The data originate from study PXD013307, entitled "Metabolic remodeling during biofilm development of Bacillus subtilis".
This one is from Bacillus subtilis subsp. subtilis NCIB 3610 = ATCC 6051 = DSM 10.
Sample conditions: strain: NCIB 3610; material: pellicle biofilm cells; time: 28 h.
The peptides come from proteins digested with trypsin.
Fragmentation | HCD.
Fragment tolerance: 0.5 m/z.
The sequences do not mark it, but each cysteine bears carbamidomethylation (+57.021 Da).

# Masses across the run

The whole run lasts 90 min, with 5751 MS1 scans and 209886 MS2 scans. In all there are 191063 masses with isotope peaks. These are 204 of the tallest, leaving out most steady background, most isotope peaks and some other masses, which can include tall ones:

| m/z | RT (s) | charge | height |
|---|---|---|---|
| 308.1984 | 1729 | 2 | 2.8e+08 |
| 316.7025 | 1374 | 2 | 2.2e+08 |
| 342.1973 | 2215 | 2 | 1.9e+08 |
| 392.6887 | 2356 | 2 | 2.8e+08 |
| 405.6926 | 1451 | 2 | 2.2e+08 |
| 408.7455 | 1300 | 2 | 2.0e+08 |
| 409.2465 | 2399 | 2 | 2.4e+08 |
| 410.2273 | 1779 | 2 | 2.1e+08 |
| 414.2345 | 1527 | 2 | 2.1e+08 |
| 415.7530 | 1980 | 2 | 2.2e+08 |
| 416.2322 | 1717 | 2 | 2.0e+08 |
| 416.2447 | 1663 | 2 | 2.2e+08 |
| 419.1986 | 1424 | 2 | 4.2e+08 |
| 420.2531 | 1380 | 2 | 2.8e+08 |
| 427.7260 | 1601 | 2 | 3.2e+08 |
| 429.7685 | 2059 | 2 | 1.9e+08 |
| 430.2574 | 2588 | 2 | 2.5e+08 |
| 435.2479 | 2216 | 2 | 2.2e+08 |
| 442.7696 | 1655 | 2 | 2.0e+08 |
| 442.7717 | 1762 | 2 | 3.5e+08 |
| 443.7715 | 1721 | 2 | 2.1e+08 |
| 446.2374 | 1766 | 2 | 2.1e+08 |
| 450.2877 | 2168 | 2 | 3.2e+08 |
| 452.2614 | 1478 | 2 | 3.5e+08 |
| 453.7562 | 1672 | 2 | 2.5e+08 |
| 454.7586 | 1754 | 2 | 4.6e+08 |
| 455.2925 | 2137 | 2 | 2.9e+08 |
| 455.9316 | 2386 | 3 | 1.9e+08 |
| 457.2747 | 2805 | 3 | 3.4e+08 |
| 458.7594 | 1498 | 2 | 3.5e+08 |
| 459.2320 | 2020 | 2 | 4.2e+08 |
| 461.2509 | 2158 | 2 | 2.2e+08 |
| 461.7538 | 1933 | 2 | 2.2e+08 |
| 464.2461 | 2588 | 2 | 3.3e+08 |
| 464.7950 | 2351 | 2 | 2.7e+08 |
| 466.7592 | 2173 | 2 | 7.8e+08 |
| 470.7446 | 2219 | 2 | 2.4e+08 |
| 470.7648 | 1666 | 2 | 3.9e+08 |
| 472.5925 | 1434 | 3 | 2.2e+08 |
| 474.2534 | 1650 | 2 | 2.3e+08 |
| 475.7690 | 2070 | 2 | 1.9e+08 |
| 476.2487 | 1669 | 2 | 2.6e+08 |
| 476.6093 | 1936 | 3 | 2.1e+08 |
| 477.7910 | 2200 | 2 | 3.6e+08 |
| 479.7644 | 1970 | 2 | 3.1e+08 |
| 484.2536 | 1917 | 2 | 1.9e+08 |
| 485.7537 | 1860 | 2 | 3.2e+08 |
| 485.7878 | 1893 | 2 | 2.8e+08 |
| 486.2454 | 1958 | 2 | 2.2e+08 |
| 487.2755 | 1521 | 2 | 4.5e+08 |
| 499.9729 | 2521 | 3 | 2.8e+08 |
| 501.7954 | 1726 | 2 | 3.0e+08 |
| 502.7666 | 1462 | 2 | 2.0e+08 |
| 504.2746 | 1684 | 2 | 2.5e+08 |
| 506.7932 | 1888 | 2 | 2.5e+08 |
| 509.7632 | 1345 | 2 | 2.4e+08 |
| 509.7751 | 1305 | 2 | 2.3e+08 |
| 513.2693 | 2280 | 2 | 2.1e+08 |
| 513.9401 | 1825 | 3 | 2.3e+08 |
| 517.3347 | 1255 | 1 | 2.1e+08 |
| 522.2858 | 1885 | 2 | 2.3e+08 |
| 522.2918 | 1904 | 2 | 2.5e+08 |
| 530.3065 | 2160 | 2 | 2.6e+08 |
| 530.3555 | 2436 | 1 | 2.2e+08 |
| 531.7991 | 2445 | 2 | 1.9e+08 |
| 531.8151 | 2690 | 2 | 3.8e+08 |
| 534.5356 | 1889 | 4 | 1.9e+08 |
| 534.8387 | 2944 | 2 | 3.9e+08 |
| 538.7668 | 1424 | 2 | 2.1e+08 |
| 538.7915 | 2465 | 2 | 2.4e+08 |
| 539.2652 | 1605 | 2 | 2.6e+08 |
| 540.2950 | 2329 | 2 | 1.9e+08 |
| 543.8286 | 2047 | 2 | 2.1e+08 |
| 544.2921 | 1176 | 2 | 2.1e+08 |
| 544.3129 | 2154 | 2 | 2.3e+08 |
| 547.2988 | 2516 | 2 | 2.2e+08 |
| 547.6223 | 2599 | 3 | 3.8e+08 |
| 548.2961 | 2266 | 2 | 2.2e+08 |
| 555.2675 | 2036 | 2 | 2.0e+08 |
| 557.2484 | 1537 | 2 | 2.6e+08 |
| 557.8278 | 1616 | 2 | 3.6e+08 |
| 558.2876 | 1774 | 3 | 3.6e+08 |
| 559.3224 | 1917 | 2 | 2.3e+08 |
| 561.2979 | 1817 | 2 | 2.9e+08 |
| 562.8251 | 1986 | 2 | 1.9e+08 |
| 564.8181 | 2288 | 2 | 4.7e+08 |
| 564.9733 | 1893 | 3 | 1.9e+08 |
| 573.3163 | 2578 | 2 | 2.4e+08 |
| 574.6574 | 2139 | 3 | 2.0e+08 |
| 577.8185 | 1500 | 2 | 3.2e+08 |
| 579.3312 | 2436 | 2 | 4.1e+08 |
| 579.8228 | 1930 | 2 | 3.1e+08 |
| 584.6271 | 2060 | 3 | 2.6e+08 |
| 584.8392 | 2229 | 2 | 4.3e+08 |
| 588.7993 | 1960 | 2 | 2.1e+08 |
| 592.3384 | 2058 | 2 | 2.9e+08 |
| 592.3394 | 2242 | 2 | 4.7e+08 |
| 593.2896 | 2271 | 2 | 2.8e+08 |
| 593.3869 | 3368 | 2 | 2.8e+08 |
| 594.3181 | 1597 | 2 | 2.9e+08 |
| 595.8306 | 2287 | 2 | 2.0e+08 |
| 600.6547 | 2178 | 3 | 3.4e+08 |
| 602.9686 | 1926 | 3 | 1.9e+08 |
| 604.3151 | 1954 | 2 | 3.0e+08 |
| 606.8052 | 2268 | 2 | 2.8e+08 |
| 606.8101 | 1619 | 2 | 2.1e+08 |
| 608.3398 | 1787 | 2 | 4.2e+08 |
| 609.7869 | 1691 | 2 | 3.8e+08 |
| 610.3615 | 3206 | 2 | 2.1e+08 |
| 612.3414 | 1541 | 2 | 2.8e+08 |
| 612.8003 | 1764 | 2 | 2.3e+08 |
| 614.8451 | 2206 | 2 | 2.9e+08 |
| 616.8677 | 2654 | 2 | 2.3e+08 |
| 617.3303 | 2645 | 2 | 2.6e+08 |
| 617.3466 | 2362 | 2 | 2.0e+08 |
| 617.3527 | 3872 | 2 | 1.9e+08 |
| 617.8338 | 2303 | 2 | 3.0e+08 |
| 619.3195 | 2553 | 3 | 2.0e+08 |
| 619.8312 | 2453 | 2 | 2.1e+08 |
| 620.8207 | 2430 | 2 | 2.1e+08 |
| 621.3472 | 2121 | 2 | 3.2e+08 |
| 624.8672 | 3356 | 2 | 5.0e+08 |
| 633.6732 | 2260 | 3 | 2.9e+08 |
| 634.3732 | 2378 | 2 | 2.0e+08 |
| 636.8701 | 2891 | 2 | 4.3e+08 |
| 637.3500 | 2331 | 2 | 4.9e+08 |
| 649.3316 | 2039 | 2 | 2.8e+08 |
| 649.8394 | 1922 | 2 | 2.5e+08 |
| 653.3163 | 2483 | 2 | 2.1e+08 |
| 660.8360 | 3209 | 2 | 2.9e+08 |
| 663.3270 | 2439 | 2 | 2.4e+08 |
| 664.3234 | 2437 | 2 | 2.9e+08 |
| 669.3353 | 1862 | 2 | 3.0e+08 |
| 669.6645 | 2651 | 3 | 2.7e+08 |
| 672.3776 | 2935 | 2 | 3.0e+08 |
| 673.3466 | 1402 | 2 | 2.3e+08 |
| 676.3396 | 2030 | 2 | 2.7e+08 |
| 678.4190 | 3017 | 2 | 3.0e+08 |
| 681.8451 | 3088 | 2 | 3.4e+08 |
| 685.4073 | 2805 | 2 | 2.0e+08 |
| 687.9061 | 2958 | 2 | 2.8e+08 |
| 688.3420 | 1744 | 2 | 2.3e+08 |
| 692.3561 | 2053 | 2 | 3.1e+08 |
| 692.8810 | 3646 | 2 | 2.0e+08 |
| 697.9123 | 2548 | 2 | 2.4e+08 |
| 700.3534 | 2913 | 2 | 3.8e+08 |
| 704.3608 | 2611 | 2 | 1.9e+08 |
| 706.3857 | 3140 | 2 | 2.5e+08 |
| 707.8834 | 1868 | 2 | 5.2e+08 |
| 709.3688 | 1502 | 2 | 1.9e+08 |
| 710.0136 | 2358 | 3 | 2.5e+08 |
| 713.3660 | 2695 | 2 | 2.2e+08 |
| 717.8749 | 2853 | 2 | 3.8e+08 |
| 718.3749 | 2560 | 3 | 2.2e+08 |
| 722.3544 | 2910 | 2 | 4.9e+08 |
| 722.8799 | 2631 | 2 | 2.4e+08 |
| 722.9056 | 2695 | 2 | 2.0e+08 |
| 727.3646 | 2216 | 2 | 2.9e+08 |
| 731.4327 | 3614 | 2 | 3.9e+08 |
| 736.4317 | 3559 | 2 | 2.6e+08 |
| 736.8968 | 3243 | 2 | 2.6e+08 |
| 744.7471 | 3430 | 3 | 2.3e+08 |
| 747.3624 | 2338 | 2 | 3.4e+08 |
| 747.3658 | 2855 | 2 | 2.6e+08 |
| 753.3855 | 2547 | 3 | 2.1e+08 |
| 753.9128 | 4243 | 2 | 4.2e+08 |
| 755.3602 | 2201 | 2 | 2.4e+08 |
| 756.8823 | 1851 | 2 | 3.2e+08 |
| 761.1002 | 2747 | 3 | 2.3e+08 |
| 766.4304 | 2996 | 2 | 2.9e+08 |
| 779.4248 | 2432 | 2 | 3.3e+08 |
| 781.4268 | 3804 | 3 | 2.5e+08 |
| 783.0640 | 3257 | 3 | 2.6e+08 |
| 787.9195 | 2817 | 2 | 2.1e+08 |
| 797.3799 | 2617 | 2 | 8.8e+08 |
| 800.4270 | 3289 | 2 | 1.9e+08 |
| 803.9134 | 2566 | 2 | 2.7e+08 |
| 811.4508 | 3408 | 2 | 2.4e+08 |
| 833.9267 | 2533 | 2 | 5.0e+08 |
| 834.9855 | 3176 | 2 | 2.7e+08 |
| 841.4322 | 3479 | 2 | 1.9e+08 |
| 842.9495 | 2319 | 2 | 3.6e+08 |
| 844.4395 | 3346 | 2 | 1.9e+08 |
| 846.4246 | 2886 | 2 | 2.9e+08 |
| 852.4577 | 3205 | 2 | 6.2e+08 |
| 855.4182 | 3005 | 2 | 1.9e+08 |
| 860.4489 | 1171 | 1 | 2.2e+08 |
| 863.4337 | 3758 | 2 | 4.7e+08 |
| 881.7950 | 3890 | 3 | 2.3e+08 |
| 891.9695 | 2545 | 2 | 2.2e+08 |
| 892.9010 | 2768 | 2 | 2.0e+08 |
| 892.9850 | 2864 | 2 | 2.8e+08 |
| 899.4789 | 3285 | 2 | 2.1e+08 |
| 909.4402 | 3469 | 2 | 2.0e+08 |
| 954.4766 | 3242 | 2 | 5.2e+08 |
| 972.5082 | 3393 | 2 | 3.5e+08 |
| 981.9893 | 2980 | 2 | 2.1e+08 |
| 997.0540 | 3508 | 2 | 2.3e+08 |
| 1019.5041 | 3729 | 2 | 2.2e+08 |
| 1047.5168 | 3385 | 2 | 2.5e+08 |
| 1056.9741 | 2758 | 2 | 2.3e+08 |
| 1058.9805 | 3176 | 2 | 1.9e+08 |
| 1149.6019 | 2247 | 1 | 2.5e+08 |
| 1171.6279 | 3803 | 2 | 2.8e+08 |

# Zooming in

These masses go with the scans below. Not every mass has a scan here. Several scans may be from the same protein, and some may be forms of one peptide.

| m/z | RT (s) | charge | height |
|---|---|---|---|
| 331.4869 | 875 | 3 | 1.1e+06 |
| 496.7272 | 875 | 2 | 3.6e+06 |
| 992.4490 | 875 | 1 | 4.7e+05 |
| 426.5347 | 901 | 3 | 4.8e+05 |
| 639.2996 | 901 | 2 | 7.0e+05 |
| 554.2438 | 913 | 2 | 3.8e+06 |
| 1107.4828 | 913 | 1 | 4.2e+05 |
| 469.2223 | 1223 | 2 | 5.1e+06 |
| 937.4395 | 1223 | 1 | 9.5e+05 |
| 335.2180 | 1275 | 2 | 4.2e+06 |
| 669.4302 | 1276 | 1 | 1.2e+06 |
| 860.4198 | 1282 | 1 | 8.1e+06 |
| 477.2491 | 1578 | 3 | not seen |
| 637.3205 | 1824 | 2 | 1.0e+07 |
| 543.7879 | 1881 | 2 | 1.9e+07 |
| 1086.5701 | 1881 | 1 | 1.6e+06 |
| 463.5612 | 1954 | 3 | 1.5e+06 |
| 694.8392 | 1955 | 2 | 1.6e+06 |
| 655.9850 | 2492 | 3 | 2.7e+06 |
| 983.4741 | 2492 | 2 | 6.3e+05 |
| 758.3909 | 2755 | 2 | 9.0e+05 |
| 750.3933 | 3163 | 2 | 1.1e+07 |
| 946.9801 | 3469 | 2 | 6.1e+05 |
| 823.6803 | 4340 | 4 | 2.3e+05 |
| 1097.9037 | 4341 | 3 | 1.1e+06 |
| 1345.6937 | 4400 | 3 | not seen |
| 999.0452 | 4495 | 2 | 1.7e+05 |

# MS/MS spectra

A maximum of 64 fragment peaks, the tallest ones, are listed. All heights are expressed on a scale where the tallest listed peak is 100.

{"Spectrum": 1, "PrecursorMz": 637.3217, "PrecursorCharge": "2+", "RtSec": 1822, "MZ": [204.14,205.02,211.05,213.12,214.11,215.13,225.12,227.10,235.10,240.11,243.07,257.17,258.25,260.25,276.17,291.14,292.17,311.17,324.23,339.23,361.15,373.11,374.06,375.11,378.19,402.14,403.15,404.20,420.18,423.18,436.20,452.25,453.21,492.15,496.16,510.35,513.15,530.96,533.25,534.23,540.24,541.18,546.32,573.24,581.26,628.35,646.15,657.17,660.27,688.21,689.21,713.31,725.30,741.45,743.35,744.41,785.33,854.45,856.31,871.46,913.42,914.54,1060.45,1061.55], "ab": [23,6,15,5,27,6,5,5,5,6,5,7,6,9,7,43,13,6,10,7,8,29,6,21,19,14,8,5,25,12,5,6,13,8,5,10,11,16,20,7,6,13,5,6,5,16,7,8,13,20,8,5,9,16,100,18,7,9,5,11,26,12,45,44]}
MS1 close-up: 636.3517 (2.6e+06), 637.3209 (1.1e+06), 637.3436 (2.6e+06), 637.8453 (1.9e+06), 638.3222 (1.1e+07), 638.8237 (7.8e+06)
Peak assignments: [(276.17, "y2"), (373.11, "y3"), (510.35, "y4"), (657.17, "y5"), (785.33, "y6"), (856.31, "y7"), (913.42, "y8"), (1060.45, "y9"), (530.96, "y9(2+)"), (214.11, "b2"), (361.15, "b3"), (492.15, "y4-H2O"), (628.35, "precursor-H2O(2+)"), (374.06, "y3 M+1"), (914.54, "y8 M+1")]
Top candidate: NVFGAQFHPEK
Confidence: 0.99
Protein: Imidazole glycerol phosphate synthase subunit HisH (hisH, O34565)

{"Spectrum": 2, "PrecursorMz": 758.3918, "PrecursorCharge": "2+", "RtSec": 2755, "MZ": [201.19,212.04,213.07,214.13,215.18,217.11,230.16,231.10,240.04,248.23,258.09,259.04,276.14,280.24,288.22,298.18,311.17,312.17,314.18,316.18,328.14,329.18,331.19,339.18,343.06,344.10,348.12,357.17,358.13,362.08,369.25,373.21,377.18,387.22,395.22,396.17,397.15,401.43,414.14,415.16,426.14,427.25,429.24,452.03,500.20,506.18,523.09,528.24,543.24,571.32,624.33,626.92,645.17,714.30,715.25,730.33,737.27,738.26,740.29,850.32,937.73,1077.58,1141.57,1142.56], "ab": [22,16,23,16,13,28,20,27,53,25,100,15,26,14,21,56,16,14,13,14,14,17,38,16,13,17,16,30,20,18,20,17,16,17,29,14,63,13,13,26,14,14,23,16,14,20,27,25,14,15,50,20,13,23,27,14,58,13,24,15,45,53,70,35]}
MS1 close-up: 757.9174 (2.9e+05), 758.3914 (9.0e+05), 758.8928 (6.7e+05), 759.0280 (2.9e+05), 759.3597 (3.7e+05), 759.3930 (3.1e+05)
Peak assignments: [(248.23, "y2"), (395.22, "y3"), (624.33, "y5"), (737.27, "y6"), (937.73, "y8"), (1141.57, "y10"), (571.32, "y10(2+)"), (276.14, "b3"), (230.16, "y2-H2O"), (231.10, "y2-NH3"), (377.18, "y3-H2O"), (258.09, "b3-H2O"), (357.17, "b4-H2O"), (414.14, "b5-H2O"), (738.26, "y6 M+1"), (1142.56, "y10 M+1")]
Top candidate: SSTVGM[+15.9949]SILTQFTK
Confidence: 0.99
Protein: Imidazole glycerol phosphate synthase subunit HisH (hisH, O34565)

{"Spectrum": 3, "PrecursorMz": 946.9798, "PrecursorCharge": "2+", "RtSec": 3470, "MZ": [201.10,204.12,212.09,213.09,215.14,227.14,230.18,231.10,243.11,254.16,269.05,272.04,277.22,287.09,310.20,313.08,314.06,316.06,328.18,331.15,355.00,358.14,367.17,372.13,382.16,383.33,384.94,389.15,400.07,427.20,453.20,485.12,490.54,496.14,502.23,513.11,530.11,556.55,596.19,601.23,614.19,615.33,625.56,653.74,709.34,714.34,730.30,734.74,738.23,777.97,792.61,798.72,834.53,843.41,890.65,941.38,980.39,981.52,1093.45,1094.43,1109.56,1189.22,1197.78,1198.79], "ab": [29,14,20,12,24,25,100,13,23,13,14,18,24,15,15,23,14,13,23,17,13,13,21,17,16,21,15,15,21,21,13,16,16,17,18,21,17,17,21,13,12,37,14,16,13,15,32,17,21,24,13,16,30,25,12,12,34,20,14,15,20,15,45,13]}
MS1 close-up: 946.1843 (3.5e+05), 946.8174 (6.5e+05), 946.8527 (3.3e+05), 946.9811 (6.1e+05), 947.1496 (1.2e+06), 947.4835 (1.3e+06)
Peak assignments: [(204.12, "y2"), (367.17, "y3"), (496.14, "y4"), (738.23, "y6"), (980.39, "y8"), (1109.56, "y9"), (201.10, "b2"), (272.04, "b3"), (400.07, "b4"), (254.16, "b3-H2O"), (382.16, "b4-H2O"), (453.20, "b5-H2O"), (372.13, "a4"), (981.52, "y8 M+1")]
Top candidate: TVAQAEALEEILEEYGK
Confidence: 0.99
Protein: Adenylate kinase (adk, P16304)

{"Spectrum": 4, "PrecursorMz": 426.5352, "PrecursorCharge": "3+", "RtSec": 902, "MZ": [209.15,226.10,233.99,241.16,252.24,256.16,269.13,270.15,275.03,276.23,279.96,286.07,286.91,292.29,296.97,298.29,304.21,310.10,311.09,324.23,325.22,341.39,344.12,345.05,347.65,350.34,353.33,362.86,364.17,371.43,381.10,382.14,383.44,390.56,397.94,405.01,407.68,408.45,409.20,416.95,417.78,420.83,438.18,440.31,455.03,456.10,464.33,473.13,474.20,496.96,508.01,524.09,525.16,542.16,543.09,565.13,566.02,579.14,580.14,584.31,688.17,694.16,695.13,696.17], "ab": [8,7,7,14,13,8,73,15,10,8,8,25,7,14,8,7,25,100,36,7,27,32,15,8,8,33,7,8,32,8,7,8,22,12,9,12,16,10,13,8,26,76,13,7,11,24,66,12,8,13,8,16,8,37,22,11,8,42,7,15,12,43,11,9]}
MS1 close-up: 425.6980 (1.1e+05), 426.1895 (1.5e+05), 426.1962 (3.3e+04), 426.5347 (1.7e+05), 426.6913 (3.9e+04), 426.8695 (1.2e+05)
Peak assignments: [(304.21, "y2"), (579.14, "y4"), (694.16, "y5"), (347.65, "y5(2+)"), (440.31, "y7(2+)"), (286.07, "b2"), (456.10, "b4"), (584.31, "b5"), (350.34, "b6(2+)"), (407.68, "b7(2+)"), (381.10, "b3-H2O"), (382.14, "b3-NH3"), (438.18, "b4-H2O"), (420.83, "precursor-H2O(3+)"), (580.14, "y4 M+1"), (695.13, "y5 M+1")]
Top candidate: ERLGKDDCER
Confidence: 0.99
Protein: Adenylate kinase (adk, P16304)

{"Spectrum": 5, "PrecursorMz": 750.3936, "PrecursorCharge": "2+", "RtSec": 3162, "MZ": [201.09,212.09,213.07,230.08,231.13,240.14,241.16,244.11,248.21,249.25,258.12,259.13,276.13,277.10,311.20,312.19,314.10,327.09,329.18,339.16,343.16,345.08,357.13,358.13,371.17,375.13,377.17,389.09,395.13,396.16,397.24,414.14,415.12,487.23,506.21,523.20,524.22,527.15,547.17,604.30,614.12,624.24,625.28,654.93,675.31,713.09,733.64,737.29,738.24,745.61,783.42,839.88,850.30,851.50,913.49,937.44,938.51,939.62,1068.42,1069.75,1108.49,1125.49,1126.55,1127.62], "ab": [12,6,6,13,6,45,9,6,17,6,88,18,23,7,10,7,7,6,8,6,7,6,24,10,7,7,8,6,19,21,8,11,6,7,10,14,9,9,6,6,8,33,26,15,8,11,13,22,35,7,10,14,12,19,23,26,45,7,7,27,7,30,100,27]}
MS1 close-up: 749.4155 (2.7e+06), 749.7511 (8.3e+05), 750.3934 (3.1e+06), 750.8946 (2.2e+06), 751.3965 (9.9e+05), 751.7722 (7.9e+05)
Relative to scan 2, this peptide measures about 16.00 Da lighter. The peaks in common include scan 2's b3, y2, y3, y5, y6 and y8. Shifted by that mass: scan 2's y10 to 1125.49.
Peak assignments: [(248.21, "y2"), (395.13, "y3"), (523.20, "y4"), (624.24, "y5"), (737.29, "y6"), (850.30, "y7"), (937.44, "y8"), (1068.42, "y9"), (1125.49, "y10"), (276.13, "b3"), (375.13, "b4"), (230.08, "y2-H2O"), (377.17, "y3-H2O"), (506.21, "y4-NH3"), (1108.49, "y10-NH3"), (258.12, "b3-H2O"), (357.13, "b4-H2O"), (414.14, "b5-H2O")]
Top candidate: SSTVGMSILTQFTK
Confidence: 0.99
Protein: Imidazole glycerol phosphate synthase subunit HisH (hisH, O34565)

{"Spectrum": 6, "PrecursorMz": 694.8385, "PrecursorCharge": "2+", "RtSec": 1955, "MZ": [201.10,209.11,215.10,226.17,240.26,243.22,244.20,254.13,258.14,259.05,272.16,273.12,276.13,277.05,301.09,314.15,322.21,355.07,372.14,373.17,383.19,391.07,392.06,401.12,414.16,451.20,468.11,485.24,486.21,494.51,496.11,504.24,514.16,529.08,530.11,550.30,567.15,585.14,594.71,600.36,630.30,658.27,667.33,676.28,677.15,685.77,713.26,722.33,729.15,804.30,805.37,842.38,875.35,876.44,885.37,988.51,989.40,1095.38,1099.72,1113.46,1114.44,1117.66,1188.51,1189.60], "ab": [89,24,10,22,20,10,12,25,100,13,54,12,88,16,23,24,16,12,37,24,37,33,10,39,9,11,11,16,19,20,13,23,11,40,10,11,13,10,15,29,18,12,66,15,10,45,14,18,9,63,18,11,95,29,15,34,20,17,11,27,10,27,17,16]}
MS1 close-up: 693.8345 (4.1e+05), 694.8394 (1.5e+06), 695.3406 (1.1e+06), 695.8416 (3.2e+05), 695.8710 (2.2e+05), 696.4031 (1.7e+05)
Peak assignments: [(276.13, "y2"), (391.07, "y3"), (504.24, "y4"), (667.33, "y5"), (804.30, "y6"), (875.35, "y7"), (988.51, "y8"), (1117.66, "y9"), (1188.51, "y10"), (630.30, "y11(2+)"), (201.10, "b2"), (272.16, "b3"), (401.12, "b4"), (514.16, "b5"), (585.14, "b6"), (722.33, "b7"), (885.37, "b8"), (1113.46, "b10"), (258.14, "y2-H2O"), (254.13, "b3-H2O"), (383.19, "b4-H2O"), (244.20, "a3"), (486.21, "a5 or y4-H2O"), (685.77, "precursor-H2O(2+)"), (392.06, "y3 M+1"), (805.37, "y6 M+1"), (876.44, "y7 M+1"), (989.40, "y8 M+1"), (1114.44, "b10 M+1")]
Top candidate: EAAEIAHYLDEK
Confidence: 0.99
Protein: GTP pyrophosphokinase YwaC (ywaC, P39583)

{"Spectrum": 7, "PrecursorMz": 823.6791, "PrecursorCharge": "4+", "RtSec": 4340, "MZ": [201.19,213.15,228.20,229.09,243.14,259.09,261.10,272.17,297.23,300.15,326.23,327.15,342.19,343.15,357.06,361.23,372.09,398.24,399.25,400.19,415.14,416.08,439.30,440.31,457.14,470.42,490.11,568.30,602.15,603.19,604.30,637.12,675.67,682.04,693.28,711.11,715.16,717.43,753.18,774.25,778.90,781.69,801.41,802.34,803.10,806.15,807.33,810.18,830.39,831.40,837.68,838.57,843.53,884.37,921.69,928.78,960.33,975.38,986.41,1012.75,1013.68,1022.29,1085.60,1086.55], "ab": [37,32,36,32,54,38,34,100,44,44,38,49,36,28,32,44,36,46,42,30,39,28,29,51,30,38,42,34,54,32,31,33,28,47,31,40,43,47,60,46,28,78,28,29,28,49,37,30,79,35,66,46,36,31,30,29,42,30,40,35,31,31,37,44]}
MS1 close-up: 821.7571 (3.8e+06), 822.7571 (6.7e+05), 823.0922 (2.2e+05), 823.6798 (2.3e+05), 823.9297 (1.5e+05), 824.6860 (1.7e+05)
Peak assignments: [(361.23, "y3"), (717.43, "y6"), (830.39, "y7"), (802.34, "y14(2+)"), (1012.75, "y17(2+)"), (675.67, "y17(3+)"), (201.19, "b2"), (272.17, "b3"), (831.40, "y7 M+1")]
Top candidate: TVAQAEALEEILEEYGKPIDYVINIEVDK
Confidence: 0.90
Protein: Adenylate kinase (adk, P16304)

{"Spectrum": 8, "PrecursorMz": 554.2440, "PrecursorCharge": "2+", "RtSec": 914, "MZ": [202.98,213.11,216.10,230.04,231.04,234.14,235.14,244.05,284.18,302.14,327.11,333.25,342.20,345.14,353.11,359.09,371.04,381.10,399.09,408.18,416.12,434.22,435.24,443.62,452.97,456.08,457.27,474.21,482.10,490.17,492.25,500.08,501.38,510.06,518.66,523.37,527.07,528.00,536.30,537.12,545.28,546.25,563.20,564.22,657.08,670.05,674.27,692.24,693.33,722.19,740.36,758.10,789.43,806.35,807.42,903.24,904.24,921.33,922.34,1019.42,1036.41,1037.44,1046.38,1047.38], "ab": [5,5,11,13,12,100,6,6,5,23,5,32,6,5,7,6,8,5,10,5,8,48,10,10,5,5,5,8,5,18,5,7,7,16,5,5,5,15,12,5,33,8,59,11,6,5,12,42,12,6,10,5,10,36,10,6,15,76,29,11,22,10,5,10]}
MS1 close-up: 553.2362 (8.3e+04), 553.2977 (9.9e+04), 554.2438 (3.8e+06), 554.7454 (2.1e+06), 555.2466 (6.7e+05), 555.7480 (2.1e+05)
Peak assignments: [(234.14, "y2"), (333.25, "y3"), (434.22, "y4"), (563.20, "y5"), (692.24, "y6"), (806.35, "y7"), (921.33, "y8"), (1036.41, "y9"), (518.66, "y9(2+)"), (302.14, "b3"), (674.27, "b6"), (216.10, "y2-H2O"), (903.24, "y8-H2O"), (1019.42, "y9-NH3"), (284.18, "b3-H2O"), (399.09, "b4-NH3"), (527.07, "b5-H2O"), (528.00, "b5-NH3"), (657.08, "b6-NH3"), (758.10, "b7-NH3"), (545.28, "precursor-H2O(2+)"), (435.24, "y4 M+1"), (564.22, "y5 M+1"), (693.33, "y6 M+1"), (807.42, "y7 M+1"), (922.34, "y8 M+1"), (1037.44, "y9 M+1")]
Top candidate: ADDNEETVSK
Confidence: 0.99
Protein: Adenylate kinase (adk, P16304)

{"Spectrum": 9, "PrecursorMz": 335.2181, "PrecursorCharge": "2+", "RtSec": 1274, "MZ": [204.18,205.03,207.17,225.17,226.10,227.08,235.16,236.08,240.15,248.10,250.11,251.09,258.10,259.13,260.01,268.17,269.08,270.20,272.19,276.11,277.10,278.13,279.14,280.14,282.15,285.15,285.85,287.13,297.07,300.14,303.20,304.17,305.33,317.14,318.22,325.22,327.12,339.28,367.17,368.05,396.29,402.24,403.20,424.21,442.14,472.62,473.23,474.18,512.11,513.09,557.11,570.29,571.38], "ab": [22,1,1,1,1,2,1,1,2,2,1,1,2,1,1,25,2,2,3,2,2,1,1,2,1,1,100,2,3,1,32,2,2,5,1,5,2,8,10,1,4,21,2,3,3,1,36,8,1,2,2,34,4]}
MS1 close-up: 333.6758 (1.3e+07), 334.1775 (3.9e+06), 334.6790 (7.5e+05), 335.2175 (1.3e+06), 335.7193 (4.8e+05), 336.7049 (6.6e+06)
Peak assignments: [(204.18, "y2"), (303.20, "y3"), (402.24, "y4"), (473.23, "y5"), (570.29, "y6"), (285.85, "y6(2+)"), (268.17, "b3"), (367.17, "b4"), (368.05, "b4 M+1"), (403.20, "y4 M+1"), (474.18, "y5 M+1"), (571.38, "y6 M+1")]
Top candidate: VPAVVGK
Confidence: 0.99
Protein: Imidazole glycerol phosphate synthase subunit HisH (hisH, O34565)

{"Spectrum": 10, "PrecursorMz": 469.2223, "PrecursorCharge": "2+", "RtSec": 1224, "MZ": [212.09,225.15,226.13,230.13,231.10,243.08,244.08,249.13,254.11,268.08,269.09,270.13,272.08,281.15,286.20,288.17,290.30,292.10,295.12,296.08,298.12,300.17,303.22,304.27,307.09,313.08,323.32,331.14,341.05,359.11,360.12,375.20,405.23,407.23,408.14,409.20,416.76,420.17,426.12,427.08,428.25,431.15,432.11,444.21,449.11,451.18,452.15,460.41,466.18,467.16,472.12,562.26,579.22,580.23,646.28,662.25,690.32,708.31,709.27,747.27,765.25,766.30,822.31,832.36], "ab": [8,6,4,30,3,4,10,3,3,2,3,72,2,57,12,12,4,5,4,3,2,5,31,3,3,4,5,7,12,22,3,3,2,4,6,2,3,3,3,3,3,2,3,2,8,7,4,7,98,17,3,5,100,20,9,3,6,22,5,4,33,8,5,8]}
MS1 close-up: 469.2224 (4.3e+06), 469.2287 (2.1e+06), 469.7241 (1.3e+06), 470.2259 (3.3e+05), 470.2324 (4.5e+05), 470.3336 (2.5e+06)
Peak assignments: [(303.22, "y2"), (466.18, "y3"), (579.22, "y4"), (708.31, "y5"), (765.25, "y6"), (822.31, "y7"), (230.13, "b3"), (359.11, "b4"), (472.12, "b5"), (286.20, "y2-NH3"), (449.11, "y3-NH3"), (562.26, "y4-NH3"), (690.32, "y5-H2O"), (747.27, "y6-H2O"), (212.09, "b3-H2O"), (341.05, "b4-H2O"), (360.12, "b4 M+1"), (467.16, "y3 M+1"), (580.23, "y4 M+1"), (709.27, "y5 M+1"), (766.30, "y6 M+1")]
Top candidate: DGGELYQR
Confidence: 0.99
Protein: Adenylate kinase (adk, P16304)

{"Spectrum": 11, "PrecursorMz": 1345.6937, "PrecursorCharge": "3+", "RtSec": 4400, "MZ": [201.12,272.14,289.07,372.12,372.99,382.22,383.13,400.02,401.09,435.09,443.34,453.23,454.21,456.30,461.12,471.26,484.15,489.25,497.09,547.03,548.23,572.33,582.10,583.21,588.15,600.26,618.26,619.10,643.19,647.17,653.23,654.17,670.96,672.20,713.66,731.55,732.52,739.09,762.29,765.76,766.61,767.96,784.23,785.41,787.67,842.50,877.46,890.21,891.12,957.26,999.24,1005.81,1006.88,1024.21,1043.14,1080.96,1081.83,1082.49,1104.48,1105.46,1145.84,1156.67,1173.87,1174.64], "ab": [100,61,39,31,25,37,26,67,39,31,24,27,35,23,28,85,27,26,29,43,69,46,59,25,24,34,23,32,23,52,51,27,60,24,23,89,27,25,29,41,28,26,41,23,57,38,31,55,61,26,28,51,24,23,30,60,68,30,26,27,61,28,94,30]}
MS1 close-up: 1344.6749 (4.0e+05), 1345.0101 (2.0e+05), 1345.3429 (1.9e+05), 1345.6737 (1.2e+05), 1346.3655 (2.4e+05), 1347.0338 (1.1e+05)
Relative to scan 7, the neutral mass is about 743.37 Da heavier. The peaks in common include that scan's b2 and b3. Moved by the same mass, divided by the ion's charge: scan 7's y3 to 1104.48 (y9 here), y14(2+) to 1173.87 (y20(2+) here).
Peak assignments: [(435.09, "y3"), (548.23, "y4"), (647.17, "y5"), (762.29, "y6"), (890.21, "y7"), (1104.48, "y9"), (1080.96, "y18(2+)"), (1173.87, "y20(2+)"), (201.12, "b2"), (272.14, "b3"), (400.02, "b4"), (471.26, "b5"), (600.26, "b6"), (784.23, "b8"), (1043.14, "b19(2+)"), (453.23, "b5-H2O"), (643.19, "a7"), (785.41, "b8 M+1")]
Top candidate: TVAQAEALEEILEEYGKPIDYVINIEVDKDVLMER
Confidence: 0.99
Protein: Adenylate kinase (adk, P16304)

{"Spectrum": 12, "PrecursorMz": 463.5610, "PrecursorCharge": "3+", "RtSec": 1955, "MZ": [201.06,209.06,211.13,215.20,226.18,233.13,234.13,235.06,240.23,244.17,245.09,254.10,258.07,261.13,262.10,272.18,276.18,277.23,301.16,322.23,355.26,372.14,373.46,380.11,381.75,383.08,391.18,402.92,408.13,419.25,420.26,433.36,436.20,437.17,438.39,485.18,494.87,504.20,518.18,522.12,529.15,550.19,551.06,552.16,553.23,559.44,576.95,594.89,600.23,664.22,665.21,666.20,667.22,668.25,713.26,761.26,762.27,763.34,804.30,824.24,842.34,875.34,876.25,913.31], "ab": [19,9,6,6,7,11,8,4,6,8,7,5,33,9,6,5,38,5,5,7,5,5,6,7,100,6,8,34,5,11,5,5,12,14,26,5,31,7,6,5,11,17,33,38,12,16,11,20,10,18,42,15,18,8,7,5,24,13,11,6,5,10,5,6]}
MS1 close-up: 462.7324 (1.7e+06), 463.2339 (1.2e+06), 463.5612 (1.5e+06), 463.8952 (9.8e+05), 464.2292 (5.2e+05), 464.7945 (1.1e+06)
Same neutral mass as scan 6, in a different charge state and at about the same time. Recurring here: scan 6's b2, b3, y2, y3, y4, y5, y6 and y7.
Peak assignments: [(276.18, "y2"), (391.18, "y3"), (504.20, "y4"), (667.22, "y5"), (804.30, "y6"), (402.92, "y6(2+)"), (875.34, "y7"), (438.39, "y7(2+)"), (494.87, "y8(2+)"), (559.44, "y9(2+)"), (594.89, "y10(2+)"), (201.06, "b2"), (272.18, "b3"), (254.10, "b3-H2O"), (383.08, "b4-H2O"), (244.17, "a3"), (668.25, "y5 M+1"), (876.25, "y7 M+1")]
Top candidate: EAAEIAHYLDEK
Confidence: 0.99
Protein: GTP pyrophosphokinase YwaC (ywaC, P39583)

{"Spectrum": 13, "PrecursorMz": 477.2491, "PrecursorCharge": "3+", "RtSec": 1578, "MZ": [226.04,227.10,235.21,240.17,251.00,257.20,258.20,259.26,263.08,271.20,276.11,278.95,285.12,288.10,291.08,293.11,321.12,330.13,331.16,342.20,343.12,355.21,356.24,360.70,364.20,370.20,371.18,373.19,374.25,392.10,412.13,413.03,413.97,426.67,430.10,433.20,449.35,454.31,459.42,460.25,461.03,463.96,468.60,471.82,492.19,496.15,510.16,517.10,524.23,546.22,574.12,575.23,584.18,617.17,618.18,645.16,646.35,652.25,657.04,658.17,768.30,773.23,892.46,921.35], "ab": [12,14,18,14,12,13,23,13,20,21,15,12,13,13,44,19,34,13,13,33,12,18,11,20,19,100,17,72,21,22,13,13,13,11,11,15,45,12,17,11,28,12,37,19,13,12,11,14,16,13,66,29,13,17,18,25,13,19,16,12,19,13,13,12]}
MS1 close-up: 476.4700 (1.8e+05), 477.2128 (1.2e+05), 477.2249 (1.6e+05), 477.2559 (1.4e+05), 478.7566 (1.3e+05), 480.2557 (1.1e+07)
Against scan 1, this peptide measures about 156.10 Da heavier. Shared peaks include that scan's y2, y3 and y4. Moved by the same mass: that scan's b2 to 370.20 (b3 here).
Peak assignments: [(276.11, "y2"), (373.19, "y3"), (510.16, "y4"), (271.20, "b2"), (370.20, "b3"), (574.12, "b5"), (461.03, "b8(2+)"), (355.21, "y3-H2O"), (492.19, "y4-H2O"), (342.20, "a3"), (371.18, "b3 M+1"), (374.25, "y3 M+1"), (575.23, "b5 M+1")]
Top candidate: RNVFGAQFHPEK
Confidence: 0.99
Protein: Imidazole glycerol phosphate synthase subunit HisH (hisH, O34565)

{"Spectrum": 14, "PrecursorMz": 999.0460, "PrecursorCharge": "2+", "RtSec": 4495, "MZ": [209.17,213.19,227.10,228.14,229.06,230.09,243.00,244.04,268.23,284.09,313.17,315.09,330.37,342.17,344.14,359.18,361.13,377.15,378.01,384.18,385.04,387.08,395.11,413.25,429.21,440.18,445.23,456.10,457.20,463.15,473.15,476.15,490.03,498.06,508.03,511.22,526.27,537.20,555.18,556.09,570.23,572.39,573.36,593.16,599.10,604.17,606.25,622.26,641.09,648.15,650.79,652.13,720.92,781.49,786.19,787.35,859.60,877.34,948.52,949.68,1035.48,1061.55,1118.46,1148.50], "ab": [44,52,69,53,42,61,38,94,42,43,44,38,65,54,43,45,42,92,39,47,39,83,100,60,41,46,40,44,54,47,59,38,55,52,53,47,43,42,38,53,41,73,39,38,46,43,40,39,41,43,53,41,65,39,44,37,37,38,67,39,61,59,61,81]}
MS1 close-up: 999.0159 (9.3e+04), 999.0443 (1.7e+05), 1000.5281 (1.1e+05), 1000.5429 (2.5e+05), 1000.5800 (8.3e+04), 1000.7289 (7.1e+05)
Peak assignments: [(473.15, "y4"), (572.39, "y5"), (948.52, "y8"), (1061.55, "y9"), (227.10, "b2"), (387.08, "b3"), (359.18, "y3 or a3"), (949.68, "y8 M+1")]
Top candidate: IICSFISDIYNVVNVLK
Confidence: 0.90
Protein: GTP pyrophosphokinase YwaC (ywaC, P39583)

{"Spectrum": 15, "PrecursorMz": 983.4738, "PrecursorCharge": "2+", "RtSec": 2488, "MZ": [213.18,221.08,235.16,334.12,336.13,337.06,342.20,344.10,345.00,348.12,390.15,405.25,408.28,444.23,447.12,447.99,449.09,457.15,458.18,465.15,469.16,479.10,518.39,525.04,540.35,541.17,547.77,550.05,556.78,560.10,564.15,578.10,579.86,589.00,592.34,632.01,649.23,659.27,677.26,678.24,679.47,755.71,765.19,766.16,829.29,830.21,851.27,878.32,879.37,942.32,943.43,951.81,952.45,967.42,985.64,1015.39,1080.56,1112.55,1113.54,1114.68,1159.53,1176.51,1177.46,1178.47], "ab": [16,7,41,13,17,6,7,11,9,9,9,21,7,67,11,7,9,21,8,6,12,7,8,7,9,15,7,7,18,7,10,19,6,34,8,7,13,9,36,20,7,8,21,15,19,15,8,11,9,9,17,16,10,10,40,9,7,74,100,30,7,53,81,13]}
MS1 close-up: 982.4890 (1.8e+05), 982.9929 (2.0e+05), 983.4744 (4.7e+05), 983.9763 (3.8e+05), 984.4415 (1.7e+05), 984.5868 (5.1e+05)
Peak assignments: [(469.16, "y3"), (829.29, "y7"), (942.32, "y8"), (540.35, "y9(2+)"), (1176.51, "y10"), (589.00, "y10(2+)"), (213.18, "b2"), (342.20, "b3"), (457.15, "b4"), (677.26, "b6"), (1159.53, "y10-NH3"), (579.86, "y10-H2O(2+)"), (659.27, "b6-H2O"), (592.34, "a5"), (649.23, "a6"), (458.18, "b4 M+1"), (678.24, "b6 M+1")]
Top candidate: IVEDYGIPHISTGDM[+15.9949]FR
Confidence: 0.99
Protein: Adenylate kinase (adk, P16304)

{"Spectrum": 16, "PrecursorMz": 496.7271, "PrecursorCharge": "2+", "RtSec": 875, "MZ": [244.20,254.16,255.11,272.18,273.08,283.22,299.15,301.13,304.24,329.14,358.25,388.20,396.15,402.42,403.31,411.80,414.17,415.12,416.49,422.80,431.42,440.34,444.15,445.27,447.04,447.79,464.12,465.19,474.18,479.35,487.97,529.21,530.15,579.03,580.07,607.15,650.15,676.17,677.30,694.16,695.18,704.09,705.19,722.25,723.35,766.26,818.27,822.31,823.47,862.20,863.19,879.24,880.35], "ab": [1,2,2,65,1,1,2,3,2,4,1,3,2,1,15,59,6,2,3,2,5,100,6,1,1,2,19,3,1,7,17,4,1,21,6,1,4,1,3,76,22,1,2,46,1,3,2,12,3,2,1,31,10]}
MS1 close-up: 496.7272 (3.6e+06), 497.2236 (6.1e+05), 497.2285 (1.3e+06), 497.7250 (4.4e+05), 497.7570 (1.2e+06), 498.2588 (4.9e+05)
Against scan 4, the neutral mass is about 285.14 Da lighter. The peaks in common include scan 4's y2, y4, y5 and y7(2+). Shifted by that mass: scan 4's b5 to 299.15 (b3 here).
Peak assignments: [(304.24, "y2"), (464.12, "y3"), (579.03, "y4"), (694.16, "y5"), (822.31, "y6"), (411.80, "y6(2+)"), (879.24, "y7"), (440.34, "y7(2+)"), (299.15, "b3"), (414.17, "b4"), (529.21, "b5"), (487.97, "precursor-H2O(2+)"), (415.12, "b4 M+1"), (465.19, "y3 M+1"), (530.15, "b5 M+1"), (580.07, "y4 M+1"), (695.18, "y5 M+1"), (823.47, "y6 M+1"), (880.35, "y7 M+1")]
Top candidate: LGKDDCER
Confidence: 0.99
Protein: Adenylate kinase (adk, P16304)

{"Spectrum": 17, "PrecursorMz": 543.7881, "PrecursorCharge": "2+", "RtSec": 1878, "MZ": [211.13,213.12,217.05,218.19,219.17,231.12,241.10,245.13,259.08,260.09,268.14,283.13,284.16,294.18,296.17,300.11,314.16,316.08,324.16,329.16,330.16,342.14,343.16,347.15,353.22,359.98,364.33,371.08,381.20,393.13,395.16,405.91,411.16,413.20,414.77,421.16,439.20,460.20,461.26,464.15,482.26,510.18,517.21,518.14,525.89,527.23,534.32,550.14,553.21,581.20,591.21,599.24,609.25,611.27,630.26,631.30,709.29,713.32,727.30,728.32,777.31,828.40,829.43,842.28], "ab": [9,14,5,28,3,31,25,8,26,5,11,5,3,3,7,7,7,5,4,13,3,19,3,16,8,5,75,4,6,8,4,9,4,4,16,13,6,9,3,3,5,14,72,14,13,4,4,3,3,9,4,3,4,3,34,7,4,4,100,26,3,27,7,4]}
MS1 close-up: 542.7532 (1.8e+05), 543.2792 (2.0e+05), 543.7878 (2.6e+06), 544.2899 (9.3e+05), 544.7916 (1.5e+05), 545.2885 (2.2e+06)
Peak assignments: [(218.19, "y2"), (347.15, "y3"), (460.20, "y4"), (517.21, "y5"), (630.26, "y6"), (727.30, "y7"), (364.33, "y7(2+)"), (828.40, "y8"), (414.77, "y8(2+)"), (359.98, "b3"), (329.16, "y3-H2O"), (709.29, "y7-H2O"), (241.10, "b2-H2O"), (342.14, "b3-H2O"), (439.20, "b4-H2O"), (609.25, "b6-H2O"), (231.12, "a2"), (599.24, "a6"), (259.08, "b2 or y5(2+)"), (461.26, "y4 M+1"), (518.14, "y5 M+1"), (631.30, "y6 M+1"), (728.32, "y7 M+1"), (829.43, "y8 M+1")]
Top candidate: EETPLGLEAK
Confidence: 0.99
Protein: Adenylate kinase (adk, P16304)

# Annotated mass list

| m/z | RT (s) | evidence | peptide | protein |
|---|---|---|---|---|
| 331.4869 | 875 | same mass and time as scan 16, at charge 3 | LGKDDCER | adk |
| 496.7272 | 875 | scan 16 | LGKDDCER | adk |
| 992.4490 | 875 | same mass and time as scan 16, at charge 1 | LGKDDCER | adk |
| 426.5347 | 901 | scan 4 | ERLGKDDCER | adk |
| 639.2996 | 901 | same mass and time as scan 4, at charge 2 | ERLGKDDCER | adk |
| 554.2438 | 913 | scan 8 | ADDNEETVSK | adk |
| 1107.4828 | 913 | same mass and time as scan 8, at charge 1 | ADDNEETVSK | adk |
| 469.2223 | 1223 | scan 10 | DGGELYQR | adk |
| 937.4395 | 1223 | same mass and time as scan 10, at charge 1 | DGGELYQR | adk |
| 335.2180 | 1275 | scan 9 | VPAVVGK | hisH |
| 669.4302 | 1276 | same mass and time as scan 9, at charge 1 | VPAVVGK | hisH |
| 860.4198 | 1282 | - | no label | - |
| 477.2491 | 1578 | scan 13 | RNVFGAQFHPEK | hisH |
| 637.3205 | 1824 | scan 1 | NVFGAQFHPEK | hisH |
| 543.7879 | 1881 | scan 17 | EETPLGLEAK | adk |
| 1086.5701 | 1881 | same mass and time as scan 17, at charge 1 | EETPLGLEAK | adk |
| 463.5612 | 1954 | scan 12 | EAAEIAHYLDEK | ywaC |
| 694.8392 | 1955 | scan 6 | EAAEIAHYLDEK | ywaC |
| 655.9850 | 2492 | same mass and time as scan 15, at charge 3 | IVEDYGIPHISTGDM[+15.9949]FR | adk |
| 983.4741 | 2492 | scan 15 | IVEDYGIPHISTGDM[+15.9949]FR | adk |
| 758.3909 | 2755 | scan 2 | SSTVGM[+15.9949]SILTQFTK | hisH |
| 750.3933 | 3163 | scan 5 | SSTVGMSILTQFTK | hisH |
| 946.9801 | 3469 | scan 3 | TVAQAEALEEILEEYGK | adk |
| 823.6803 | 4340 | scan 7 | TVAQAEALEEILEEYGKPIDYVINIEVDK | adk |
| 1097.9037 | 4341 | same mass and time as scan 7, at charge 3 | TVAQAEALEEILEEYGKPIDYVINIEVDK | adk |
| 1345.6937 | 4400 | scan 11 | TVAQAEALEEILEEYGKPIDYVINIEVDKDVLMER | adk |
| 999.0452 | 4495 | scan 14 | IICSFISDIYNVVNVLK | ywaC |

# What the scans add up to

- Scans 1, 2, 5, 9 and 13: 4 peptides of Imidazole glycerol phosphate synthase subunit HisH (hisH, O34565). These scans cover residues 171-203 of its 212 residues.
- Scans 3, 4, 7, 8, 10, 11, 15, 16 and 17: 9 peptides of Adenylate kinase (adk, P16304). These scans cover residues 20-36, 41-50, 70-79, 89-123 and 153-170 of its 217 residues.
- Scans 6, 12 and 14: 2 peptides of GTP pyrophosphokinase YwaC (ywaC, P39583). These scans cover residues 93-109 and 190-201 of its 210 residues.